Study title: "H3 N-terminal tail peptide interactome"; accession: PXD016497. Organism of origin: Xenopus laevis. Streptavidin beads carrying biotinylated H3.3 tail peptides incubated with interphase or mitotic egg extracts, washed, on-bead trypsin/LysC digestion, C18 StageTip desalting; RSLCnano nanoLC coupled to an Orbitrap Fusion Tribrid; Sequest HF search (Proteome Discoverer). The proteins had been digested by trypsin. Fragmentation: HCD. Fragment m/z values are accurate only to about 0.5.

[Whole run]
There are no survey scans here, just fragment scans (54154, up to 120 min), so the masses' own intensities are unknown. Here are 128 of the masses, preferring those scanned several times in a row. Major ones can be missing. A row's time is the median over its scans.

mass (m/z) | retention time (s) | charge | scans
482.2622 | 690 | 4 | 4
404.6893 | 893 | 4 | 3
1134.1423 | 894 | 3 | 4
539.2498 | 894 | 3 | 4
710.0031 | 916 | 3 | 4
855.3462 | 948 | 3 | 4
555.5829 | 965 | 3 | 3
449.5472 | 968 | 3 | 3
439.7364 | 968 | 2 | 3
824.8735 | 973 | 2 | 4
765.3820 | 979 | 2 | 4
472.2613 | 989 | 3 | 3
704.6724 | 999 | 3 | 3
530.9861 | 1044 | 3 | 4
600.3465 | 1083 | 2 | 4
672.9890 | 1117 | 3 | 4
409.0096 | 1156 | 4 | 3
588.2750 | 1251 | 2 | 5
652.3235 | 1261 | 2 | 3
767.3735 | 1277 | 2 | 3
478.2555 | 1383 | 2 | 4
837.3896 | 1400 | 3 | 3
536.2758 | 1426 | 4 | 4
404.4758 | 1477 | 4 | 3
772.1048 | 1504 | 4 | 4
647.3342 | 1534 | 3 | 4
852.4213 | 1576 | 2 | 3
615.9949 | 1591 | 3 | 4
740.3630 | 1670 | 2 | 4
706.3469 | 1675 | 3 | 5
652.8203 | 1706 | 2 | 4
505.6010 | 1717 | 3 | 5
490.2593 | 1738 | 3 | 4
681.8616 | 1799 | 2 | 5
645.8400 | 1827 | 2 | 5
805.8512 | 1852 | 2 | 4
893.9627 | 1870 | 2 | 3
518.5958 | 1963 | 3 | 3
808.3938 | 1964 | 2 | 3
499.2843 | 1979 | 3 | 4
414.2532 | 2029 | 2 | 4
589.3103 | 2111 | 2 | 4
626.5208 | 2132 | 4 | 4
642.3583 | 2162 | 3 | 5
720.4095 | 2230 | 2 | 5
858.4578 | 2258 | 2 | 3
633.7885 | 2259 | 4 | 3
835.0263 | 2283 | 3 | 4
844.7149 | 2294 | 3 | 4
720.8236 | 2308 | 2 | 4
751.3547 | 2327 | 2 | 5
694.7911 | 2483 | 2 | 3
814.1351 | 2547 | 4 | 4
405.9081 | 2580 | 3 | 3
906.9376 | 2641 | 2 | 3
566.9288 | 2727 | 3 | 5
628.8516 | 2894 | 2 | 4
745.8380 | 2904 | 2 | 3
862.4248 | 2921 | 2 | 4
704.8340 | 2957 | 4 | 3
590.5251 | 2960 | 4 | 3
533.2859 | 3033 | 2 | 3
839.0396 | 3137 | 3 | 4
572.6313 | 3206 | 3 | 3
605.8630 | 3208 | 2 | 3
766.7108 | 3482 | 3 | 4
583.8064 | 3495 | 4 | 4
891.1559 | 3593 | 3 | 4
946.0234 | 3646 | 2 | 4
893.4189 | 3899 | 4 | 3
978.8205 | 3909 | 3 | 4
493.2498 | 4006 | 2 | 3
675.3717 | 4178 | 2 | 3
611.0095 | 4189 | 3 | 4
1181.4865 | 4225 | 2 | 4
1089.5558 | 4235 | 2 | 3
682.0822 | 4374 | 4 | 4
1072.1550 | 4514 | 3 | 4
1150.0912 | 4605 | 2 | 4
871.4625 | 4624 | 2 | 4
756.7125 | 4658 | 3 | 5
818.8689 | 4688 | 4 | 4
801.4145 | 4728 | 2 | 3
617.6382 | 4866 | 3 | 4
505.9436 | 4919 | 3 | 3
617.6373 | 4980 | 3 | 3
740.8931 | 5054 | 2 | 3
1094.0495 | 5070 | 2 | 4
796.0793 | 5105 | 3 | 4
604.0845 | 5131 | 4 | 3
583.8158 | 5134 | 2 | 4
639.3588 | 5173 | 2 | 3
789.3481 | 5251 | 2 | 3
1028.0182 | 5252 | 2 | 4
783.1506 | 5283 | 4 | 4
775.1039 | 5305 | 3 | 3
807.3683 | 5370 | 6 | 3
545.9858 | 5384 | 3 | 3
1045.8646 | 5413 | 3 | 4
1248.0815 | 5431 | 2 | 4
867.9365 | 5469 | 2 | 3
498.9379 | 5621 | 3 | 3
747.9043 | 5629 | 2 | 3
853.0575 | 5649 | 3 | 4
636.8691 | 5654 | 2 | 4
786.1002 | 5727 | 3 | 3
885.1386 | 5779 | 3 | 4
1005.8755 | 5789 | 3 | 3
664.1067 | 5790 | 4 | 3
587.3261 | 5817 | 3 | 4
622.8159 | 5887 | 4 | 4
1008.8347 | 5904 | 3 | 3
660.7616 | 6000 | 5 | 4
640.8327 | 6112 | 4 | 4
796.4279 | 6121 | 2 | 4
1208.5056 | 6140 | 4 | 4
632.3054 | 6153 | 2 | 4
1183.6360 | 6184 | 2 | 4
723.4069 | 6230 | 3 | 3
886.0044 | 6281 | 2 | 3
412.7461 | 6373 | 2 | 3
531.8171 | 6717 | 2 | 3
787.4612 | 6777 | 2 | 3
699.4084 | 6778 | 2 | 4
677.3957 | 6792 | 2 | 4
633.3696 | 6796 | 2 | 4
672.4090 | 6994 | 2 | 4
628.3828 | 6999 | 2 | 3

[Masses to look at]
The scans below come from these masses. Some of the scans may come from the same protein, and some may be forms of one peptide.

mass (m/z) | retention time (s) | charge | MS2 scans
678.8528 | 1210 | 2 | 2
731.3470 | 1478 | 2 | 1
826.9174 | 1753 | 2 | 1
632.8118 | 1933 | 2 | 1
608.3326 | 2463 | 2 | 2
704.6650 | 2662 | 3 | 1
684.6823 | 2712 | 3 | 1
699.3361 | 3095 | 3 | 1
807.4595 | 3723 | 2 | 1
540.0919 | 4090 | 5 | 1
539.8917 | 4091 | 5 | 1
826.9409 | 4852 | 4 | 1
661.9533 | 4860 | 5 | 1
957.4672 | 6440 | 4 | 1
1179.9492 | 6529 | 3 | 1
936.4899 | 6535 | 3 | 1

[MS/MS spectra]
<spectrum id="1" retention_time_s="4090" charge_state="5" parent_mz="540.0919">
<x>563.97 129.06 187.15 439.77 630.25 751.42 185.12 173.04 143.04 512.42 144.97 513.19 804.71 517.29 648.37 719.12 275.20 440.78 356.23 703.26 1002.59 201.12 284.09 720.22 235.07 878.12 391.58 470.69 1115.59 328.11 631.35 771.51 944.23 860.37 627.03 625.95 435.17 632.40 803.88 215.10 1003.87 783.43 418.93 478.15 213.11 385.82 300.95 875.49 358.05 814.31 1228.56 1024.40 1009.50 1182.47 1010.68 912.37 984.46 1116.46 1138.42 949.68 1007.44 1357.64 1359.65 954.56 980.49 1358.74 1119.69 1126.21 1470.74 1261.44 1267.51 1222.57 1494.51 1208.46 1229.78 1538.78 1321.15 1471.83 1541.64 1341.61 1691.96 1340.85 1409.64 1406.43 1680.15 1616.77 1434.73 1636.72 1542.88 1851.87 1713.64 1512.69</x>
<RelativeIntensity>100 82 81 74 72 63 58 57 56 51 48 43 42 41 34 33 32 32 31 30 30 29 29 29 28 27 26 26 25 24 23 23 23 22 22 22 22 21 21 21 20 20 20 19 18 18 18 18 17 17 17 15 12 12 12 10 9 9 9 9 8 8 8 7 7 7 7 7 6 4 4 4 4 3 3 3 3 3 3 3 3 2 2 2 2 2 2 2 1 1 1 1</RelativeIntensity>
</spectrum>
Top candidate: ATISAPHMHAHALELLEDKLIEGAK via the M+1 peak - near certain, 99%
Source protein: Protein-L-isoaspartate O-methyltransferase (XB5997770.L, A0A1L8FB13)
Annotation: 275.20 [y3] | 517.29 [y5] | 630.25 [y6] | 1002.59 [y9] | 1115.59 [y10] | 1228.56 [y11] | 1357.64 [y12] | 1470.74 [y13] | 771.51 [y14²⁺] | 944.23 [y17²⁺] | 1009.50 [y18²⁺] | 719.12 [y19³⁺] | 751.42 [y20³⁺] | 173.04 [b2] | 187.15 [b4²⁺] | 912.37 [b17²⁺] | 129.06 [y1-H2O] | 201.12 [y2-NH3] | 984.46 [y9-H2O] | 144.97 [a2] | 875.49 [y16²⁺ or y24³⁺] | 631.35 [y6 M+1] | 1116.46 [y10 M+1] | 1358.74 [y12 M+1] | 1471.83 [y13 M+1]

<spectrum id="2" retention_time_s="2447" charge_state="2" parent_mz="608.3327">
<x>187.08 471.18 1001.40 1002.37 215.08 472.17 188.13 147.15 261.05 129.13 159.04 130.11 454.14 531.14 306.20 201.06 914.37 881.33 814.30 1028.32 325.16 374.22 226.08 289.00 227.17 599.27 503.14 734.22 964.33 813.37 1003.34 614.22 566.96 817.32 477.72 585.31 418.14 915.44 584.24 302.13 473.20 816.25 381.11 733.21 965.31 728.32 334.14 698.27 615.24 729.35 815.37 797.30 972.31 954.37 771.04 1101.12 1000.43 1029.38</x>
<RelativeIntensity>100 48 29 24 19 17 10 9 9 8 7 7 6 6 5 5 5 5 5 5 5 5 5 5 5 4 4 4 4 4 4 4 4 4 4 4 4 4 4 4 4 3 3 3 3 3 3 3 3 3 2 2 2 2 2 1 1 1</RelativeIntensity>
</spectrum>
Top candidate: TISTDNIPLNK - near certain, 99%
Source protein: Interferon-inducible double-stranded RNA-dependent protein kinase activator A homolog A (prkra-a, Q7ZYA5) (or a close relative)
Annotation: 147.15 [y1] | 261.05 [y2] | 374.22 [y3] | 471.18 [y4] | 584.24 [y5] | 698.27 [y6] | 813.37 [y7] | 914.37 [y8] | 1001.40 [y9] | 215.08 [b2] | 302.13 [b3] | 129.13 [y1-H2O] | 454.14 [y4-NH3] | 614.22 [b6-H2O] | 728.32 [b7-NH3] | 187.08 [a2] | 814.30 [a8] | 599.27 [parent-H2O²⁺] | 472.17 [y4 M+1] | 915.44 [y8 M+1]

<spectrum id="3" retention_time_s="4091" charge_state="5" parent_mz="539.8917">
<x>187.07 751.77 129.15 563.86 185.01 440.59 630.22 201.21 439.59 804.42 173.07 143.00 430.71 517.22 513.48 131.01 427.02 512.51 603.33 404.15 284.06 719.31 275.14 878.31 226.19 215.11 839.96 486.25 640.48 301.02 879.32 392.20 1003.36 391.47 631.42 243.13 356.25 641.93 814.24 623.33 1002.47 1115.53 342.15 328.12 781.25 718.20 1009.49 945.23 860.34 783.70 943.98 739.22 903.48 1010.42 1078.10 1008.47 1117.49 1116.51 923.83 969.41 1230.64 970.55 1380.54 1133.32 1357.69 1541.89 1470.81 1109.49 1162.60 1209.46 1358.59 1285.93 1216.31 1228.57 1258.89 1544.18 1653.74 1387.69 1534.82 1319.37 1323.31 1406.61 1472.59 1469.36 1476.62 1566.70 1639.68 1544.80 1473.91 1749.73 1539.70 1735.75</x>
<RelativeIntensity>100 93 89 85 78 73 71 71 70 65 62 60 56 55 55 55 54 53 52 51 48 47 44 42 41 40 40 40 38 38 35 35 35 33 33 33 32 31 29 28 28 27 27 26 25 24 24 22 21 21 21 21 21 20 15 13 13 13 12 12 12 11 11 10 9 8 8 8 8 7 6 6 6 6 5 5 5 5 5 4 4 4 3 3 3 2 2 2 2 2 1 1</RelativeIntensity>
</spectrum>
Top candidate: ATISAPHMHAHALELLEDKLIEGAK - near certain, 99%
Source protein: Protein-L-isoaspartate O-methyltransferase (XB5997770.L, A0A1L8FB13)
Annotation: 275.14 [y3] | 404.15 [y4] | 517.22 [y5] | 630.22 [y6] | 1002.47 [y9] | 1115.53 [y10] | 1228.57 [y11] | 1357.69 [y12] | 1470.81 [y13] | 1541.89 [y14] | 839.96 [y15²⁺] | 943.98 [y17²⁺] | 1009.49 [y18²⁺] | 1078.10 [y19²⁺] | 719.31 [y19³⁺] | 1162.60 [y21²⁺] | 804.42 [y22³⁺] | 173.07 [b2] | 969.41 [b18²⁺] | 129.15 [y1-H2O] | 1117.49 [y20-H2O²⁺] | 1230.64 [b23-H2O²⁺] | 631.42 [y6 M+1] | 1116.51 [y10 M+1] | 1358.59 [y12 M+1]

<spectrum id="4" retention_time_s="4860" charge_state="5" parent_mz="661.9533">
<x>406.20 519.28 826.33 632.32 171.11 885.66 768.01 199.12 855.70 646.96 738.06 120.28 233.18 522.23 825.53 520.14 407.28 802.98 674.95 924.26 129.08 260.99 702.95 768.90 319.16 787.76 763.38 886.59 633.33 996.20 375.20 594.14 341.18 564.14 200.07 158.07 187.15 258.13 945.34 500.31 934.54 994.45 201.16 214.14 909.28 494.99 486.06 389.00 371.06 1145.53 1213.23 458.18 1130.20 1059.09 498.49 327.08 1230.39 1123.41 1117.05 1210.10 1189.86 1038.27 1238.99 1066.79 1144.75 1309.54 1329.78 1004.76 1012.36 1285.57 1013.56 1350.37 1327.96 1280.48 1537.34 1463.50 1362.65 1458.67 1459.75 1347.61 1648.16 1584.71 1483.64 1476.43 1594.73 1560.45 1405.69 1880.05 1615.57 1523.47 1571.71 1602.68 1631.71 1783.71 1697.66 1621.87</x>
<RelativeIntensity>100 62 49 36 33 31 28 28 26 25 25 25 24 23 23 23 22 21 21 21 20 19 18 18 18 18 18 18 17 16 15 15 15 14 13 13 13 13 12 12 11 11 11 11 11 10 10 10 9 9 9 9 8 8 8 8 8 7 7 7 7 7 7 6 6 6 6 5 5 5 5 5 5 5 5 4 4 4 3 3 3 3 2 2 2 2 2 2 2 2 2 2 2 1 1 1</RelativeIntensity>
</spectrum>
Top candidate: VVGIEHINHLVHDAIQNVKQDDPTLLSSGR via the M+1 peak - likely, 75% or VVGIEHINHLVHDAIQNVKQ[+0.9840]DDPTLLSSGR - long shot, 15%
Deamidation and a 13C precursor both add about 1 Da.
Source protein: Protein-L-isoaspartate O-methyltransferase (XB5997770.L, A0A1L8FB13)
Annotation (first sequence): 319.16 [y3] | 406.20 [y4] | 519.28 [y5] | 632.32 [y6] | 885.66 [y16²⁺] | 199.12 [b2] | 375.20 [b7²⁺] | 500.31 [b9²⁺] | 674.95 [b12²⁺] | 768.01 [b14²⁺] | 1059.09 [b19²⁺] | 1123.41 [b20²⁺] | 787.76 [b21³⁺] | 996.20 [b27³⁺] | 1537.34 [b28²⁺] | 158.07 [y1-NH3] | 214.14 [y2-H2O] | 1144.75 [y21-H2O²⁺] | 1213.23 [y22-H2O²⁺] | 171.11 [a2] | 945.34 [b17²⁺ or y9] | 407.28 [y4 M+1] | 520.14 [y5 M+1] | 633.33 [y6 M+1]

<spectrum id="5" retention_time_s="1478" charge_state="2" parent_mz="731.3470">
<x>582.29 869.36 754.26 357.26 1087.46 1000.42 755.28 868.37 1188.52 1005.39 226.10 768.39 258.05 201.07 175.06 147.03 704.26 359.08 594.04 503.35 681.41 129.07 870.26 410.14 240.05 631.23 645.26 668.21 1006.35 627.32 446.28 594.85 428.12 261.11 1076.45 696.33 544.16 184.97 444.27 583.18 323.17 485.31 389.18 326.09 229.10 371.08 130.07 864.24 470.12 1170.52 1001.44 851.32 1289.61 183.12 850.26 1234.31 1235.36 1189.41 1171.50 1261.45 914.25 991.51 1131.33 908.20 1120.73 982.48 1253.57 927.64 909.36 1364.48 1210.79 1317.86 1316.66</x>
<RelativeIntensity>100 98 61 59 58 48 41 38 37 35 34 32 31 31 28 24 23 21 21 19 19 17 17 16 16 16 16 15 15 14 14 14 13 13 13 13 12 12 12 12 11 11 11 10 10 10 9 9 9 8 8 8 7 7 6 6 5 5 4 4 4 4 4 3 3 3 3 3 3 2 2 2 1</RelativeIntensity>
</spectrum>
Top candidate: AEGQAHNPSFTFR - near certain, 99%
Source protein: Interferon-inducible double-stranded RNA-dependent protein kinase activator A homolog A (prkra-a, Q7ZYA5) (or a close relative)
Annotation: 175.06 [y1] | 754.26 [y6] | 868.37 [y7] | 1005.39 [y8] | 503.35 [y8²⁺] | 1076.45 [y9] | 1261.45 [y11] | 631.23 [y11²⁺] | 201.07 [b2] | 258.05 [b3] | 850.26 [y7-H2O] | 851.32 [y7-NH3] | 183.12 [b2-H2O] | 240.05 [b3-H2O] | 1006.35 [y8 M+1]

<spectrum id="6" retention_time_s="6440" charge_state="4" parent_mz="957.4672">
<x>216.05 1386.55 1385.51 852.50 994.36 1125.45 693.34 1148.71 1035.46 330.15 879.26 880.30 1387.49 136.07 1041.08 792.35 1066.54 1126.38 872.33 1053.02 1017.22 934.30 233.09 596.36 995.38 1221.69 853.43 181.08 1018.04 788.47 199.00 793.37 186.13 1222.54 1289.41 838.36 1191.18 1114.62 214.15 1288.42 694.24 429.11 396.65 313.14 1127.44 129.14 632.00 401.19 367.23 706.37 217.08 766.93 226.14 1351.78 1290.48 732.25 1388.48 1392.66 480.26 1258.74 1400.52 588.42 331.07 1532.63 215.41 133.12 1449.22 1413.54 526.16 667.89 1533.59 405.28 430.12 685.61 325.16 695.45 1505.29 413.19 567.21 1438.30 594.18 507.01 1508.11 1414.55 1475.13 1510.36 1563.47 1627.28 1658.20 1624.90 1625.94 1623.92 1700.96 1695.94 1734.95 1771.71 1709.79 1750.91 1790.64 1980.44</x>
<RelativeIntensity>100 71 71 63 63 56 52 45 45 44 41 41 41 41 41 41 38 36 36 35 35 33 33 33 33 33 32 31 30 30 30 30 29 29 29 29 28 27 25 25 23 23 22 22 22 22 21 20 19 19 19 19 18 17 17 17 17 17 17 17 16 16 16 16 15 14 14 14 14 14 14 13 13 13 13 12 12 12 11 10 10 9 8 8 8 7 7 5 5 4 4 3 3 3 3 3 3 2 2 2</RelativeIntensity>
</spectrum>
Top candidate: SQNVYDILLTTDRAHYIQYFPYMDSPQSIGYK - near certain, 99%
Source protein: Protein-L-isoaspartate O-methyltransferase (XB5997770.L, A0A1L8FB13)
Annotation: 367.23 [y3] | 480.26 [y4] | 567.21 [y5] | 792.35 [y7] | 396.65 [y7²⁺] | 879.26 [y8] | 994.36 [y9] | 1125.45 [y10] | 1288.42 [y11] | 1385.51 [y12] | 693.34 [y12²⁺] | 1532.63 [y13] | 766.93 [y13²⁺] | 1695.94 [y14] | 1041.08 [y26³⁺] | 216.05 [b2] | 330.15 [b3] | 429.11 [b4] | 1066.54 [b18²⁺] | 1221.69 [b20²⁺] | 1351.78 [b22²⁺] | 1475.13 [b24²⁺] | 129.14 [y1-H2O] | 199.00 [b2-NH3] | 313.14 [b3-NH3] | 1709.79 [b15-H2O] | 401.19 [a4] | 136.07 [imm. Y] | 995.38 [y9 M+1] | 1126.38 [y10 M+1] | 1386.55 [y12 M+1] | 1533.59 [y13 M+1]

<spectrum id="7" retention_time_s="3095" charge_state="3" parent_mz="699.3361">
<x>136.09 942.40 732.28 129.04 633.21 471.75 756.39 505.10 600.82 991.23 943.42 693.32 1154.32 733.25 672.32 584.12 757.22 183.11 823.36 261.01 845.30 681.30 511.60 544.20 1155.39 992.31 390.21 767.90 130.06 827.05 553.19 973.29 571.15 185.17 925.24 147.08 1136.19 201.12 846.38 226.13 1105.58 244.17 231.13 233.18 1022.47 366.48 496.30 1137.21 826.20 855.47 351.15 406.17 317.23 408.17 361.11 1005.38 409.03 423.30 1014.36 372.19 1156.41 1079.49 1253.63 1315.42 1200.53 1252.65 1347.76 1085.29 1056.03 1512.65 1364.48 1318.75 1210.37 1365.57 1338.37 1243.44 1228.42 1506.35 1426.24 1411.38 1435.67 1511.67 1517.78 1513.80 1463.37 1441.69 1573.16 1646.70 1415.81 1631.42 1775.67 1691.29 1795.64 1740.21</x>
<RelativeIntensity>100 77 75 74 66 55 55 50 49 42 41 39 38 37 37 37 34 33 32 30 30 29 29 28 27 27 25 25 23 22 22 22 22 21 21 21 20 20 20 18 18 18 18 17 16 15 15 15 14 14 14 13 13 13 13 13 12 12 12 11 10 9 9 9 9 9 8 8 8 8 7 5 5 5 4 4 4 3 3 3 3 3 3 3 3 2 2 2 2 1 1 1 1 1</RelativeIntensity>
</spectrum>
Top candidate: EAMDHPYFYPIVKDQSR - near certain, 99%
Source protein: Casein kinase II subunit alpha (csnk2a1, P28020)
Annotation: 390.21 [y3] | 505.10 [y4] | 633.21 [y5] | 317.23 [y5²⁺] | 732.28 [y6] | 366.48 [y6²⁺] | 845.30 [y7] | 423.30 [y7²⁺] | 942.40 [y8] | 471.75 [y8²⁺] | 1105.58 [y9] | 553.19 [y9²⁺] | 1252.65 [y10] | 1512.65 [y12] | 584.12 [b5] | 991.23 [b8] | 496.30 [b8²⁺] | 1154.32 [b9] | 1364.48 [b11] | 544.20 [y9-H2O²⁺] | 826.20 [b7-H2O] | 973.29 [b8-H2O] | 693.32 [parent-H2O³⁺] | 136.09 [imm. Y] | 733.25 [y6 M+1] | 846.38 [y7 M+1] | 943.42 [y8 M+1] | 992.31 [b8 M+1] | 1155.39 [b9 M+1] | 1365.57 [b11 M+1] | 1513.80 [y12 M+1]

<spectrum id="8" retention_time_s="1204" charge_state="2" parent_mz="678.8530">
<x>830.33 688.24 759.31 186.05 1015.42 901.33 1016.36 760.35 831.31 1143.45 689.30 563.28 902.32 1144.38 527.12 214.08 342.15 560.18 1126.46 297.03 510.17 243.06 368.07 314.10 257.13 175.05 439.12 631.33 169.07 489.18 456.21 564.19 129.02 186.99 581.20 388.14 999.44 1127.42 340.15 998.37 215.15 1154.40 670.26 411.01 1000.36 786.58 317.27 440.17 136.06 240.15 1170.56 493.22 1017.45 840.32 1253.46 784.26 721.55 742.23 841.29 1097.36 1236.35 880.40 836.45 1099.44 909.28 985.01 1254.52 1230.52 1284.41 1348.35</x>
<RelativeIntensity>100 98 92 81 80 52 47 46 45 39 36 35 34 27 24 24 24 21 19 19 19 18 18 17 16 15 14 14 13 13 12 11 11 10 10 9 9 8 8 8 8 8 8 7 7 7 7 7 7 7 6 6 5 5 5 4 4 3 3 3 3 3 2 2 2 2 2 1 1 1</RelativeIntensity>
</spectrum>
Top candidate: NVQNAAAGAATAAAR - near certain, 99%
Source protein: Secretory carrier-associated membrane protein (XELAEV_18020755mg, A0A974HQS2)
Annotation: 175.05 [y1] | 317.27 [y3] | 388.14 [y4] | 489.18 [y5] | 560.18 [y6] | 631.33 [y7] | 688.24 [y8] | 759.31 [y9] | 830.33 [y10] | 901.33 [y11] | 1015.42 [y12] | 1143.45 [y13] | 214.08 [b2] | 342.15 [b3] | 456.21 [b4] | 527.12 [b5] | 742.23 [y9-NH3] | 998.37 [y12-NH3] | 1126.46 [y13-NH3] | 563.28 [y13-H2O²⁺] | 439.12 [b4-NH3] | 510.17 [b5-NH3] | 581.20 [b6-NH3] | 186.05 [a2] | 314.10 [a3] | 840.32 [a10] | 1154.40 [a14] | 689.30 [y8 M+1] | 760.35 [y9 M+1] | 831.31 [y10 M+1] | 902.32 [y11 M+1] | 1016.36 [y12 M+1] | 1127.42 [y13-NH3 M+1] | 1144.38 [y13 M+1]

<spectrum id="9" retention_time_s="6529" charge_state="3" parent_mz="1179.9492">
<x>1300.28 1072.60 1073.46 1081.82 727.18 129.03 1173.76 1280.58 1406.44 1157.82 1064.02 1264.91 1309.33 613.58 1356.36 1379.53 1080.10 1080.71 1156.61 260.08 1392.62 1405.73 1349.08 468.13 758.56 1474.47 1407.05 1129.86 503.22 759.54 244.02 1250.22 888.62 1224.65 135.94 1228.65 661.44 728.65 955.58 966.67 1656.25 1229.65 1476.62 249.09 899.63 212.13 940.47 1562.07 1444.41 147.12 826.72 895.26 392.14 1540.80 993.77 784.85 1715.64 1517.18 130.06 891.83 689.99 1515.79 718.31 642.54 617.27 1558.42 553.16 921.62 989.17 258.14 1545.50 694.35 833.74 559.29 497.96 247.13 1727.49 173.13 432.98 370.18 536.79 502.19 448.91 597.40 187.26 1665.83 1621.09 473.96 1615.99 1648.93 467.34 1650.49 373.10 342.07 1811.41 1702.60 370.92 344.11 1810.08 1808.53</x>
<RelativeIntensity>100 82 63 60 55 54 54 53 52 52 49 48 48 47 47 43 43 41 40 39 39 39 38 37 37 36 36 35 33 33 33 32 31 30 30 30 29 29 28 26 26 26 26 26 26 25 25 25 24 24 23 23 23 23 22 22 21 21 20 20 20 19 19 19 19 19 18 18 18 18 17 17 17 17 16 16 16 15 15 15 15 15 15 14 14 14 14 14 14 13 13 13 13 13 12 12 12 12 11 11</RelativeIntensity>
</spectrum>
Top candidate: FVVGDGRLGYPDEGPYDAIHVGAAAAIVPQELLK - very likely, 90%
Source protein: Protein-L-isoaspartate O-methyltransferase (XB5997770.L, A0A1L8FB13)
Annotation: 147.12 [y1] | 260.08 [y2] | 373.10 [y3] | 187.26 [y3²⁺] | 502.19 [y4] | 727.18 [y6] | 1081.82 [y10] | 1280.58 [y13] | 1379.53 [y14] | 247.13 [b2] | 1405.73 [b13] | 1080.10 [b20²⁺] | 1129.86 [b21²⁺] | 1157.82 [b22²⁺] | 1264.91 [b25²⁺] | 1300.28 [b26²⁺] | 1356.36 [b27²⁺] | 1406.44 [b28²⁺] | 129.03 [y1-H2O] | 1173.76 [parent-H2O³⁺] | 135.94 [imm. Y]

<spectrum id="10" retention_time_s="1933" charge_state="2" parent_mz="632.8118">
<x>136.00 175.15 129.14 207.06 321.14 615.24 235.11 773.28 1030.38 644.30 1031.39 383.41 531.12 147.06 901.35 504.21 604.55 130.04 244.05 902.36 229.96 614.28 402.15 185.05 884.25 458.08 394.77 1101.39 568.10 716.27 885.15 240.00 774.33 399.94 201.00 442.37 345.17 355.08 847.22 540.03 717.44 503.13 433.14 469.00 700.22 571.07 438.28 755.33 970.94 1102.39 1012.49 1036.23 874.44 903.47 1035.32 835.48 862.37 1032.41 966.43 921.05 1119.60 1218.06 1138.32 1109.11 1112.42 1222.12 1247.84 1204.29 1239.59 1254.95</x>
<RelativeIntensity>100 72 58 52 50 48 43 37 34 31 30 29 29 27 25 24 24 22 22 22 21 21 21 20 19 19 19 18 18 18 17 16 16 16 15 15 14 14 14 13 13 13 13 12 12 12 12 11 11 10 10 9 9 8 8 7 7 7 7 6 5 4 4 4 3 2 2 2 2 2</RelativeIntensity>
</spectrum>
Top candidate: YAEQELEQVR - near certain, 99%
Source protein: Stromal interaction molecule 1 L homeolog isoform X1 (stim1.L, A0A8J1M6X5)
Annotation: 175.15 [y1] | 402.15 [y3] | 531.12 [y4] | 644.30 [y5] | 773.28 [y6] | 901.35 [y7] | 1030.38 [y8] | 1101.39 [y9] | 235.11 [b2] | 755.33 [y6-H2O] | 716.27 [b6-H2O] | 207.06 [a2] | 774.33 [y6 M+1] | 1102.39 [y9 M+1]

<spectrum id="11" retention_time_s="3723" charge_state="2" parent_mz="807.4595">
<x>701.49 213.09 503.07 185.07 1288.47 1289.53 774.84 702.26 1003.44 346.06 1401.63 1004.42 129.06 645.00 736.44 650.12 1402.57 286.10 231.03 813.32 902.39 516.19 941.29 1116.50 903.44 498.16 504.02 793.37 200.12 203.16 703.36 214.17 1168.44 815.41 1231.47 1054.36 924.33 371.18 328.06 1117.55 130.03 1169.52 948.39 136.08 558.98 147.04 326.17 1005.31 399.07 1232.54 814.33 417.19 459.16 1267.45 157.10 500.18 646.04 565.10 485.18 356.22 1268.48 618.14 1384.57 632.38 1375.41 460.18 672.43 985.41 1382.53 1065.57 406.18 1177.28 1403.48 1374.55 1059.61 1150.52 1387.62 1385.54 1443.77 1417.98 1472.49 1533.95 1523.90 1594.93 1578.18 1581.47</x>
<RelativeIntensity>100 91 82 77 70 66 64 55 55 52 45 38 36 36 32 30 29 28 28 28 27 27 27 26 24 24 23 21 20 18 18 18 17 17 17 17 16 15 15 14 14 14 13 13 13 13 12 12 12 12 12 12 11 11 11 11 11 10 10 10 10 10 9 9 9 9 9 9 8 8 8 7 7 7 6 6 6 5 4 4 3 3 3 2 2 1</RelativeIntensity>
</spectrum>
Top candidate: LVIGDITSLGEGPSKK - near certain, 99%
Source protein: Interferon-inducible double-stranded RNA-dependent protein kinase activator A homolog A (prkra-a, Q7ZYA5) (or a close relative)
Annotation: 147.04 [y1] | 459.16 [y4] | 516.19 [y5] | 815.41 [y8] | 902.39 [y9] | 1003.44 [y10] | 1116.50 [y11] | 558.98 [y11²⁺] | 1231.47 [y12] | 1288.47 [y13] | 645.00 [y13²⁺] | 1401.63 [y14] | 701.49 [y14²⁺] | 213.09 [b2] | 326.17 [b3] | 498.16 [b5] | 129.06 [y1-H2O] | 985.41 [y10-H2O] | 185.07 [a2] | 1004.42 [y10 M+1] | 1117.55 [y11 M+1] | 1232.54 [y12 M+1] | 1289.53 [y13 M+1] | 1402.57 [y14 M+1]

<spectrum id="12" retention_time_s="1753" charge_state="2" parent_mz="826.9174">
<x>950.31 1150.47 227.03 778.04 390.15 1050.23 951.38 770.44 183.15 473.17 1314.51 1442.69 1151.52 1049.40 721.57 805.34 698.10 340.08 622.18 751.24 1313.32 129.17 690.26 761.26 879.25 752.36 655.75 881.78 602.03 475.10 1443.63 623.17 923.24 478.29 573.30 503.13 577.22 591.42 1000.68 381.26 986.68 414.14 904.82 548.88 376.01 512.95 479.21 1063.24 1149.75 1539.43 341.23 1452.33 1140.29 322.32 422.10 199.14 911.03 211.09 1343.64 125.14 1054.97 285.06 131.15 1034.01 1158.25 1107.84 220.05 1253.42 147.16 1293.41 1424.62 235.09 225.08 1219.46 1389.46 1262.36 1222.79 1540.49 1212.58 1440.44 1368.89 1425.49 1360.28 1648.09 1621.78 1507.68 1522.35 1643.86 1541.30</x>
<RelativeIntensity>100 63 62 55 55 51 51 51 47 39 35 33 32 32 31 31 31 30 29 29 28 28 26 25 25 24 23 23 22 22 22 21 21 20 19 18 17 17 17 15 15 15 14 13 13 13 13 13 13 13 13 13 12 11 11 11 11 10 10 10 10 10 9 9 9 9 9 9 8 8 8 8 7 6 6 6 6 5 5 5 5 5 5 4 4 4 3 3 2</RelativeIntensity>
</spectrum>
Top candidate: LPEYTVAQESGPPHK - near certain, 99%
Source protein: Interferon-inducible double-stranded RNA-dependent protein kinase activator A homolog A (prkra-a, Q7ZYA5) (or a close relative)
Annotation: 478.29 [y4] | 622.18 [y6] | 751.24 [y7] | 376.01 [y7²⁺] | 879.25 [y8] | 950.31 [y9] | 1049.40 [y10] | 1150.47 [y11] | 1442.69 [y13] | 721.57 [y13²⁺] | 770.44 [y14²⁺] | 211.09 [b2] | 340.08 [b3] | 503.13 [b4] | 761.26 [y14-H2O²⁺] | 183.15 [a2] | 475.10 [a4] | 951.38 [y9 M+1] | 1151.52 [y11 M+1] | 1443.63 [y13 M+1]

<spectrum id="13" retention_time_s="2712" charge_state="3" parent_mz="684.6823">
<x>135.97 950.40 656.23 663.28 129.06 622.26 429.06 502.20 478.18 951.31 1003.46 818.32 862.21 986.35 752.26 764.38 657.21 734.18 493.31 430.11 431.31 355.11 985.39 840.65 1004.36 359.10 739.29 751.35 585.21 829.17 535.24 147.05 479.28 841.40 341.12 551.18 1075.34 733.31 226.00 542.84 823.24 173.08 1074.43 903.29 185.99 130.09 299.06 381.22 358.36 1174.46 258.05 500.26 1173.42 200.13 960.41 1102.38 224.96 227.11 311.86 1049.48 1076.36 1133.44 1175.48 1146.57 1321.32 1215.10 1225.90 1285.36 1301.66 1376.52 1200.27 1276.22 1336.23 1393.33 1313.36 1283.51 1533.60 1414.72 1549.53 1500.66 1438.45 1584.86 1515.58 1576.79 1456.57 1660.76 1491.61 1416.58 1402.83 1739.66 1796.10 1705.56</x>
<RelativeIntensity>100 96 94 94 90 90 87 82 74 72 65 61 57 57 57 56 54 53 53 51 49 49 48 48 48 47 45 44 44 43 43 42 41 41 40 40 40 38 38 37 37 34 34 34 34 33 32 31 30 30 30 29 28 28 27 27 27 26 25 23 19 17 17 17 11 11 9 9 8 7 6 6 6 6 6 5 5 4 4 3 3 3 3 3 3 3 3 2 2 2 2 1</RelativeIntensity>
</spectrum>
Relative to scan 12, the neutral mass is about 399.20 Da heavier. The peaks in common include that scan's y4, y6, y7, y9 and y10. Shifted by that mass: that scan's b3 to 739.29 (b6 here).
Top candidate: GWRLPEYTVAQESGPPHK - near certain, 99%
Source protein: Interferon-inducible double-stranded RNA-dependent protein kinase activator A homolog A (prkra-a, Q7ZYA5) (or a close relative)
Annotation: 147.05 [y1] | 381.22 [y3] | 478.18 [y4] | 535.24 [y5] | 622.26 [y6] | 751.35 [y7] | 950.40 [y9] | 1049.48 [y10] | 1313.36 [y12] | 739.29 [b6] | 1003.46 [b8] | 502.20 [b8²⁺] | 1102.38 [b9] | 1173.42 [b10] | 1301.66 [b11] | 129.06 [y1-H2O] | 1133.44 [y11-NH3] | 226.00 [b2-H2O] | 985.39 [b8-H2O] | 1283.51 [b11-H2O] | 1500.66 [b13-NH3] | 135.97 [imm. Y] | 951.31 [y9 M+1] | 1004.36 [b8 M+1]

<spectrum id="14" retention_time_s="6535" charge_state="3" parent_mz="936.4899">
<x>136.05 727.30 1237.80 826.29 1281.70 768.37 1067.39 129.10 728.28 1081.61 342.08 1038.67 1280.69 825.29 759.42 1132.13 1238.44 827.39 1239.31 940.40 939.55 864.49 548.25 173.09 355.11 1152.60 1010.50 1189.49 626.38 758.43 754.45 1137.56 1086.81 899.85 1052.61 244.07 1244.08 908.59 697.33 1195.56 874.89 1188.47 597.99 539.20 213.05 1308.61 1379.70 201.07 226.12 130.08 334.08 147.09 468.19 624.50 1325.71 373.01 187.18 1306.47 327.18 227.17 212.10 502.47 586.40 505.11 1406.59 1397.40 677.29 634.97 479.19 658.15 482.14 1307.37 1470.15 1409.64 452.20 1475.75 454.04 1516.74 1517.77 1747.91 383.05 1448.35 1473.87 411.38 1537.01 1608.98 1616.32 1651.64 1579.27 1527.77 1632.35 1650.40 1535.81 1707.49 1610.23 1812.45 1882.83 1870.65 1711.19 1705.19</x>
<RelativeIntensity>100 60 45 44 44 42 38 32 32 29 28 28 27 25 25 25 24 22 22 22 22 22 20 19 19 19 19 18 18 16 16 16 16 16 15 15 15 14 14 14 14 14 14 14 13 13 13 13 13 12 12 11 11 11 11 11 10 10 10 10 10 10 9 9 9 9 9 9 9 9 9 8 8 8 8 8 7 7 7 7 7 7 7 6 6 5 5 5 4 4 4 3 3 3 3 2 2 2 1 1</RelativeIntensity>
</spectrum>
Relative to scan 9, this peptide measures about 730.38 Da lighter. Shared peaks include scan 9's y1, y3²⁺, y6, y10, y13 and y14.
Top candidate: LGYPDEGPYDAIHVGAAAAIVPQELLK - near certain, 99%
Source protein: Protein-L-isoaspartate O-methyltransferase (XB5997770.L, A0A1L8FB13)
Annotation: 147.09 [y1] | 187.18 [y3²⁺] | 727.30 [y6] | 826.29 [y7] | 939.55 [y8] | 1010.50 [y9] | 1081.61 [y10] | 1152.60 [y11] | 1280.69 [y13] | 1379.70 [y14] | 1516.74 [y15] | 759.42 [y15²⁺] | 908.59 [y18²⁺] | 1038.67 [y20²⁺] | 1067.39 [y21²⁺] | 1189.49 [y23²⁺] | 1237.80 [y24²⁺] | 334.08 [b3] | 1527.77 [b14] | 129.10 [y1-H2O] | 136.05 [imm. Y] | 728.28 [y6 M+1] | 827.39 [y7 M+1] | 1517.77 [y15 M+1]

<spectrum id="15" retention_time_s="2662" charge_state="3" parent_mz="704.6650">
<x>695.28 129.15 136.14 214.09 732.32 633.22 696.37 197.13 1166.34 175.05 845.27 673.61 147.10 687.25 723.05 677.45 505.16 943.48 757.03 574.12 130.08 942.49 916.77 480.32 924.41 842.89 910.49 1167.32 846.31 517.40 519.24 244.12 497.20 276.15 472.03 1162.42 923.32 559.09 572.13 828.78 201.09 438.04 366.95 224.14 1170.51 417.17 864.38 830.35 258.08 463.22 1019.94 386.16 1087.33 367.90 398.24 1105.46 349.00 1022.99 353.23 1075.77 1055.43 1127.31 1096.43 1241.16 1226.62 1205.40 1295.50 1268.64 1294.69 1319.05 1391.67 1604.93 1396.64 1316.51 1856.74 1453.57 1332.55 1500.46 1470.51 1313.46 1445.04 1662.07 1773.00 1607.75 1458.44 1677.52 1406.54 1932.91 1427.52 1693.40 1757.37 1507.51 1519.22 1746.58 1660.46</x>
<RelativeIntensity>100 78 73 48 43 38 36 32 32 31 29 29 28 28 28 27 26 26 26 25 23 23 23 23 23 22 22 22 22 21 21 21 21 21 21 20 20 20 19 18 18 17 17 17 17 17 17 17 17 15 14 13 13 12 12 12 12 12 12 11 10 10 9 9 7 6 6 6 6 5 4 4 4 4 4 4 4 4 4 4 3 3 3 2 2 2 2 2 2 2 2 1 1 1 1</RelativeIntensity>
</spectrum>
Against scan 7, the neutral mass is about 15.99 Da heavier. The peaks in common include that scan's y4, y5, y6, y7, y8, y8²⁺ and y9. Moved by the same mass: scan 7's b9 to 1170.51.
Top candidate: EAM[+15.9949]DHPYFYPIVKDQSR - near certain, 99%
Source protein: Casein kinase II subunit alpha (csnk2a1, P28020)
Annotation: 175.05 [y1] | 505.16 [y4] | 633.22 [y5] | 732.32 [y6] | 845.27 [y7] | 942.49 [y8] | 472.03 [y8²⁺] | 1105.46 [y9] | 757.03 [y12²⁺] | 201.09 [b2] | 349.00 [b6²⁺] | 1170.51 [b9] | 1607.75 [b13] | 244.12 [y2-H2O] | 916.77 [b15-H2O²⁺] | 572.13 [a5] | 136.14 [imm. Y]

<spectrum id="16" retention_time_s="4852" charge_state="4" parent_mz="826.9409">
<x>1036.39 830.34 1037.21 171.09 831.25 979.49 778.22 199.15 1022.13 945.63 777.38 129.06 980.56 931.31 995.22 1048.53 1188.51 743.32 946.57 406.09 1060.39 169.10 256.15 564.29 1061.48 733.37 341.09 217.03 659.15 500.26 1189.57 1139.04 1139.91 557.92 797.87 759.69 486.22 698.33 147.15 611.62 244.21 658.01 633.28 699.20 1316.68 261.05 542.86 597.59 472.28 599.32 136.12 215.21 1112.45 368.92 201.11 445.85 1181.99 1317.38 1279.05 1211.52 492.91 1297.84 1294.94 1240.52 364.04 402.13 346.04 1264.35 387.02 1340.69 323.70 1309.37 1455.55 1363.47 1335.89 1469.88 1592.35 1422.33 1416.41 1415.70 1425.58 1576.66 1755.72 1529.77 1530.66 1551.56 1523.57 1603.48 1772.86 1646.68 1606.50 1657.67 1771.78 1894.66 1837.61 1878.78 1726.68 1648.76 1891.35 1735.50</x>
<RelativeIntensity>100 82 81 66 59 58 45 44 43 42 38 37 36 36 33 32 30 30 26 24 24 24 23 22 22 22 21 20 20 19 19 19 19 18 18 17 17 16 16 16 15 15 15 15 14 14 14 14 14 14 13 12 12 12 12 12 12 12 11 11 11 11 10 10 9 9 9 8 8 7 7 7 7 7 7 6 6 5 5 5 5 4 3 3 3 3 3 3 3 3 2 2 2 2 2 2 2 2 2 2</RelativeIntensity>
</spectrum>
Top candidate: VVGIEHINHLVHDAIQNVKQDDPTLLSSGR - near certain, 99%
Source protein: Protein-L-isoaspartate O-methyltransferase (XB5997770.L, A0A1L8FB13)
Annotation: 406.09 [y4] | 733.37 [y7] | 830.34 [y8] | 1060.39 [y10] | 1188.51 [y11] | 1316.68 [y12] | 1415.70 [y13] | 1529.77 [y14] | 1657.67 [y15] | 1279.05 [y23²⁺] | 1335.89 [y24²⁺] | 1036.39 [y28³⁺] | 1603.48 [y29²⁺] | 199.15 [b2] | 256.15 [b3] | 500.26 [b9²⁺] | 1112.45 [b10] | 1211.52 [b11] | 995.22 [b18²⁺] | 171.09 [a2] | 341.09 [a4] | 945.63 [b17²⁺ or y9] | 979.49 [y18²⁺ or y26³⁺] | 1189.57 [y11 M+1] | 1530.66 [y14 M+1]

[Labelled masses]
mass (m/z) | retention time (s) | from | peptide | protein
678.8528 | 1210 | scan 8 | NVQNAAAGAATAAAR | Secretory carrier-associated membrane protein (A0A974HQS2)
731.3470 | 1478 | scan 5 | AEGQAHNPSFTFR | prkra-a (or a close relative)
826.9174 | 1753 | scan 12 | LPEYTVAQESGPPHK | prkra-a (or a close relative)
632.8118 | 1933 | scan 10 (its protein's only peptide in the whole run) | YAEQELEQVR | stim1.L (rests on one peptide)
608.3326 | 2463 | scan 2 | TISTDNIPLNK | prkra-a (or a close relative)
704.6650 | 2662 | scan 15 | EAM[+15.9949]DHPYFYPIVKDQSR | csnk2a1
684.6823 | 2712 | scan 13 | GWRLPEYTVAQESGPPHK | prkra-a (or a close relative)
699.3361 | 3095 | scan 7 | EAMDHPYFYPIVKDQSR | csnk2a1
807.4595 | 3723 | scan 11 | LVIGDITSLGEGPSKK | prkra-a (or a close relative)
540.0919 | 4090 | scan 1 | ATISAPHMHAHALELLEDKLIEGAK via the M+1 peak | Protein-L-isoaspartate O-methyltransferase (A0A1L8FB13)
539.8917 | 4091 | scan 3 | ATISAPHMHAHALELLEDKLIEGAK | Protein-L-isoaspartate O-methyltransferase (A0A1L8FB13)
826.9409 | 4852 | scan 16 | VVGIEHINHLVHDAIQNVKQDDPTLLSSGR | Protein-L-isoaspartate O-methyltransferase (A0A1L8FB13)
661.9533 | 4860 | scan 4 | VVGIEHINHLVHDAIQNVKQDDPTLLSSGR via the M+1 peak (uncertain) | Protein-L-isoaspartate O-methyltransferase (A0A1L8FB13)
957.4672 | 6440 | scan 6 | SQNVYDILLTTDRAHYIQYFPYMDSPQSIGYK | Protein-L-isoaspartate O-methyltransferase (A0A1L8FB13)
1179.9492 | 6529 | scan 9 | FVVGDGRLGYPDEGPYDAIHVGAAAAIVPQELLK | Protein-L-isoaspartate O-methyltransferase (A0A1L8FB13)
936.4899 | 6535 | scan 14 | LGYPDEGPYDAIHVGAAAAIVPQELLK | Protein-L-isoaspartate O-methyltransferase (A0A1L8FB13)

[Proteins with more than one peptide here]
- Scans 1, 3, 4, 6, 9, 14 and 16: 5 peptides of Protein-L-isoaspartate O-methyltransferase (XB5997770.L, A0A1L8FB13). These scans cover residues 61-117, 142-171 and 174-207 of its 264 residues.
- Scans 2, 5, 11, 12 and 13: 5 peptides of Interferon-inducible double-stranded RNA-dependent protein kinase activator A homolog A (prkra-a, Q7ZYA5). These scans cover residues 54-82, 136-153 and 191-201 of its 309 residues. Each could also come from a close relative.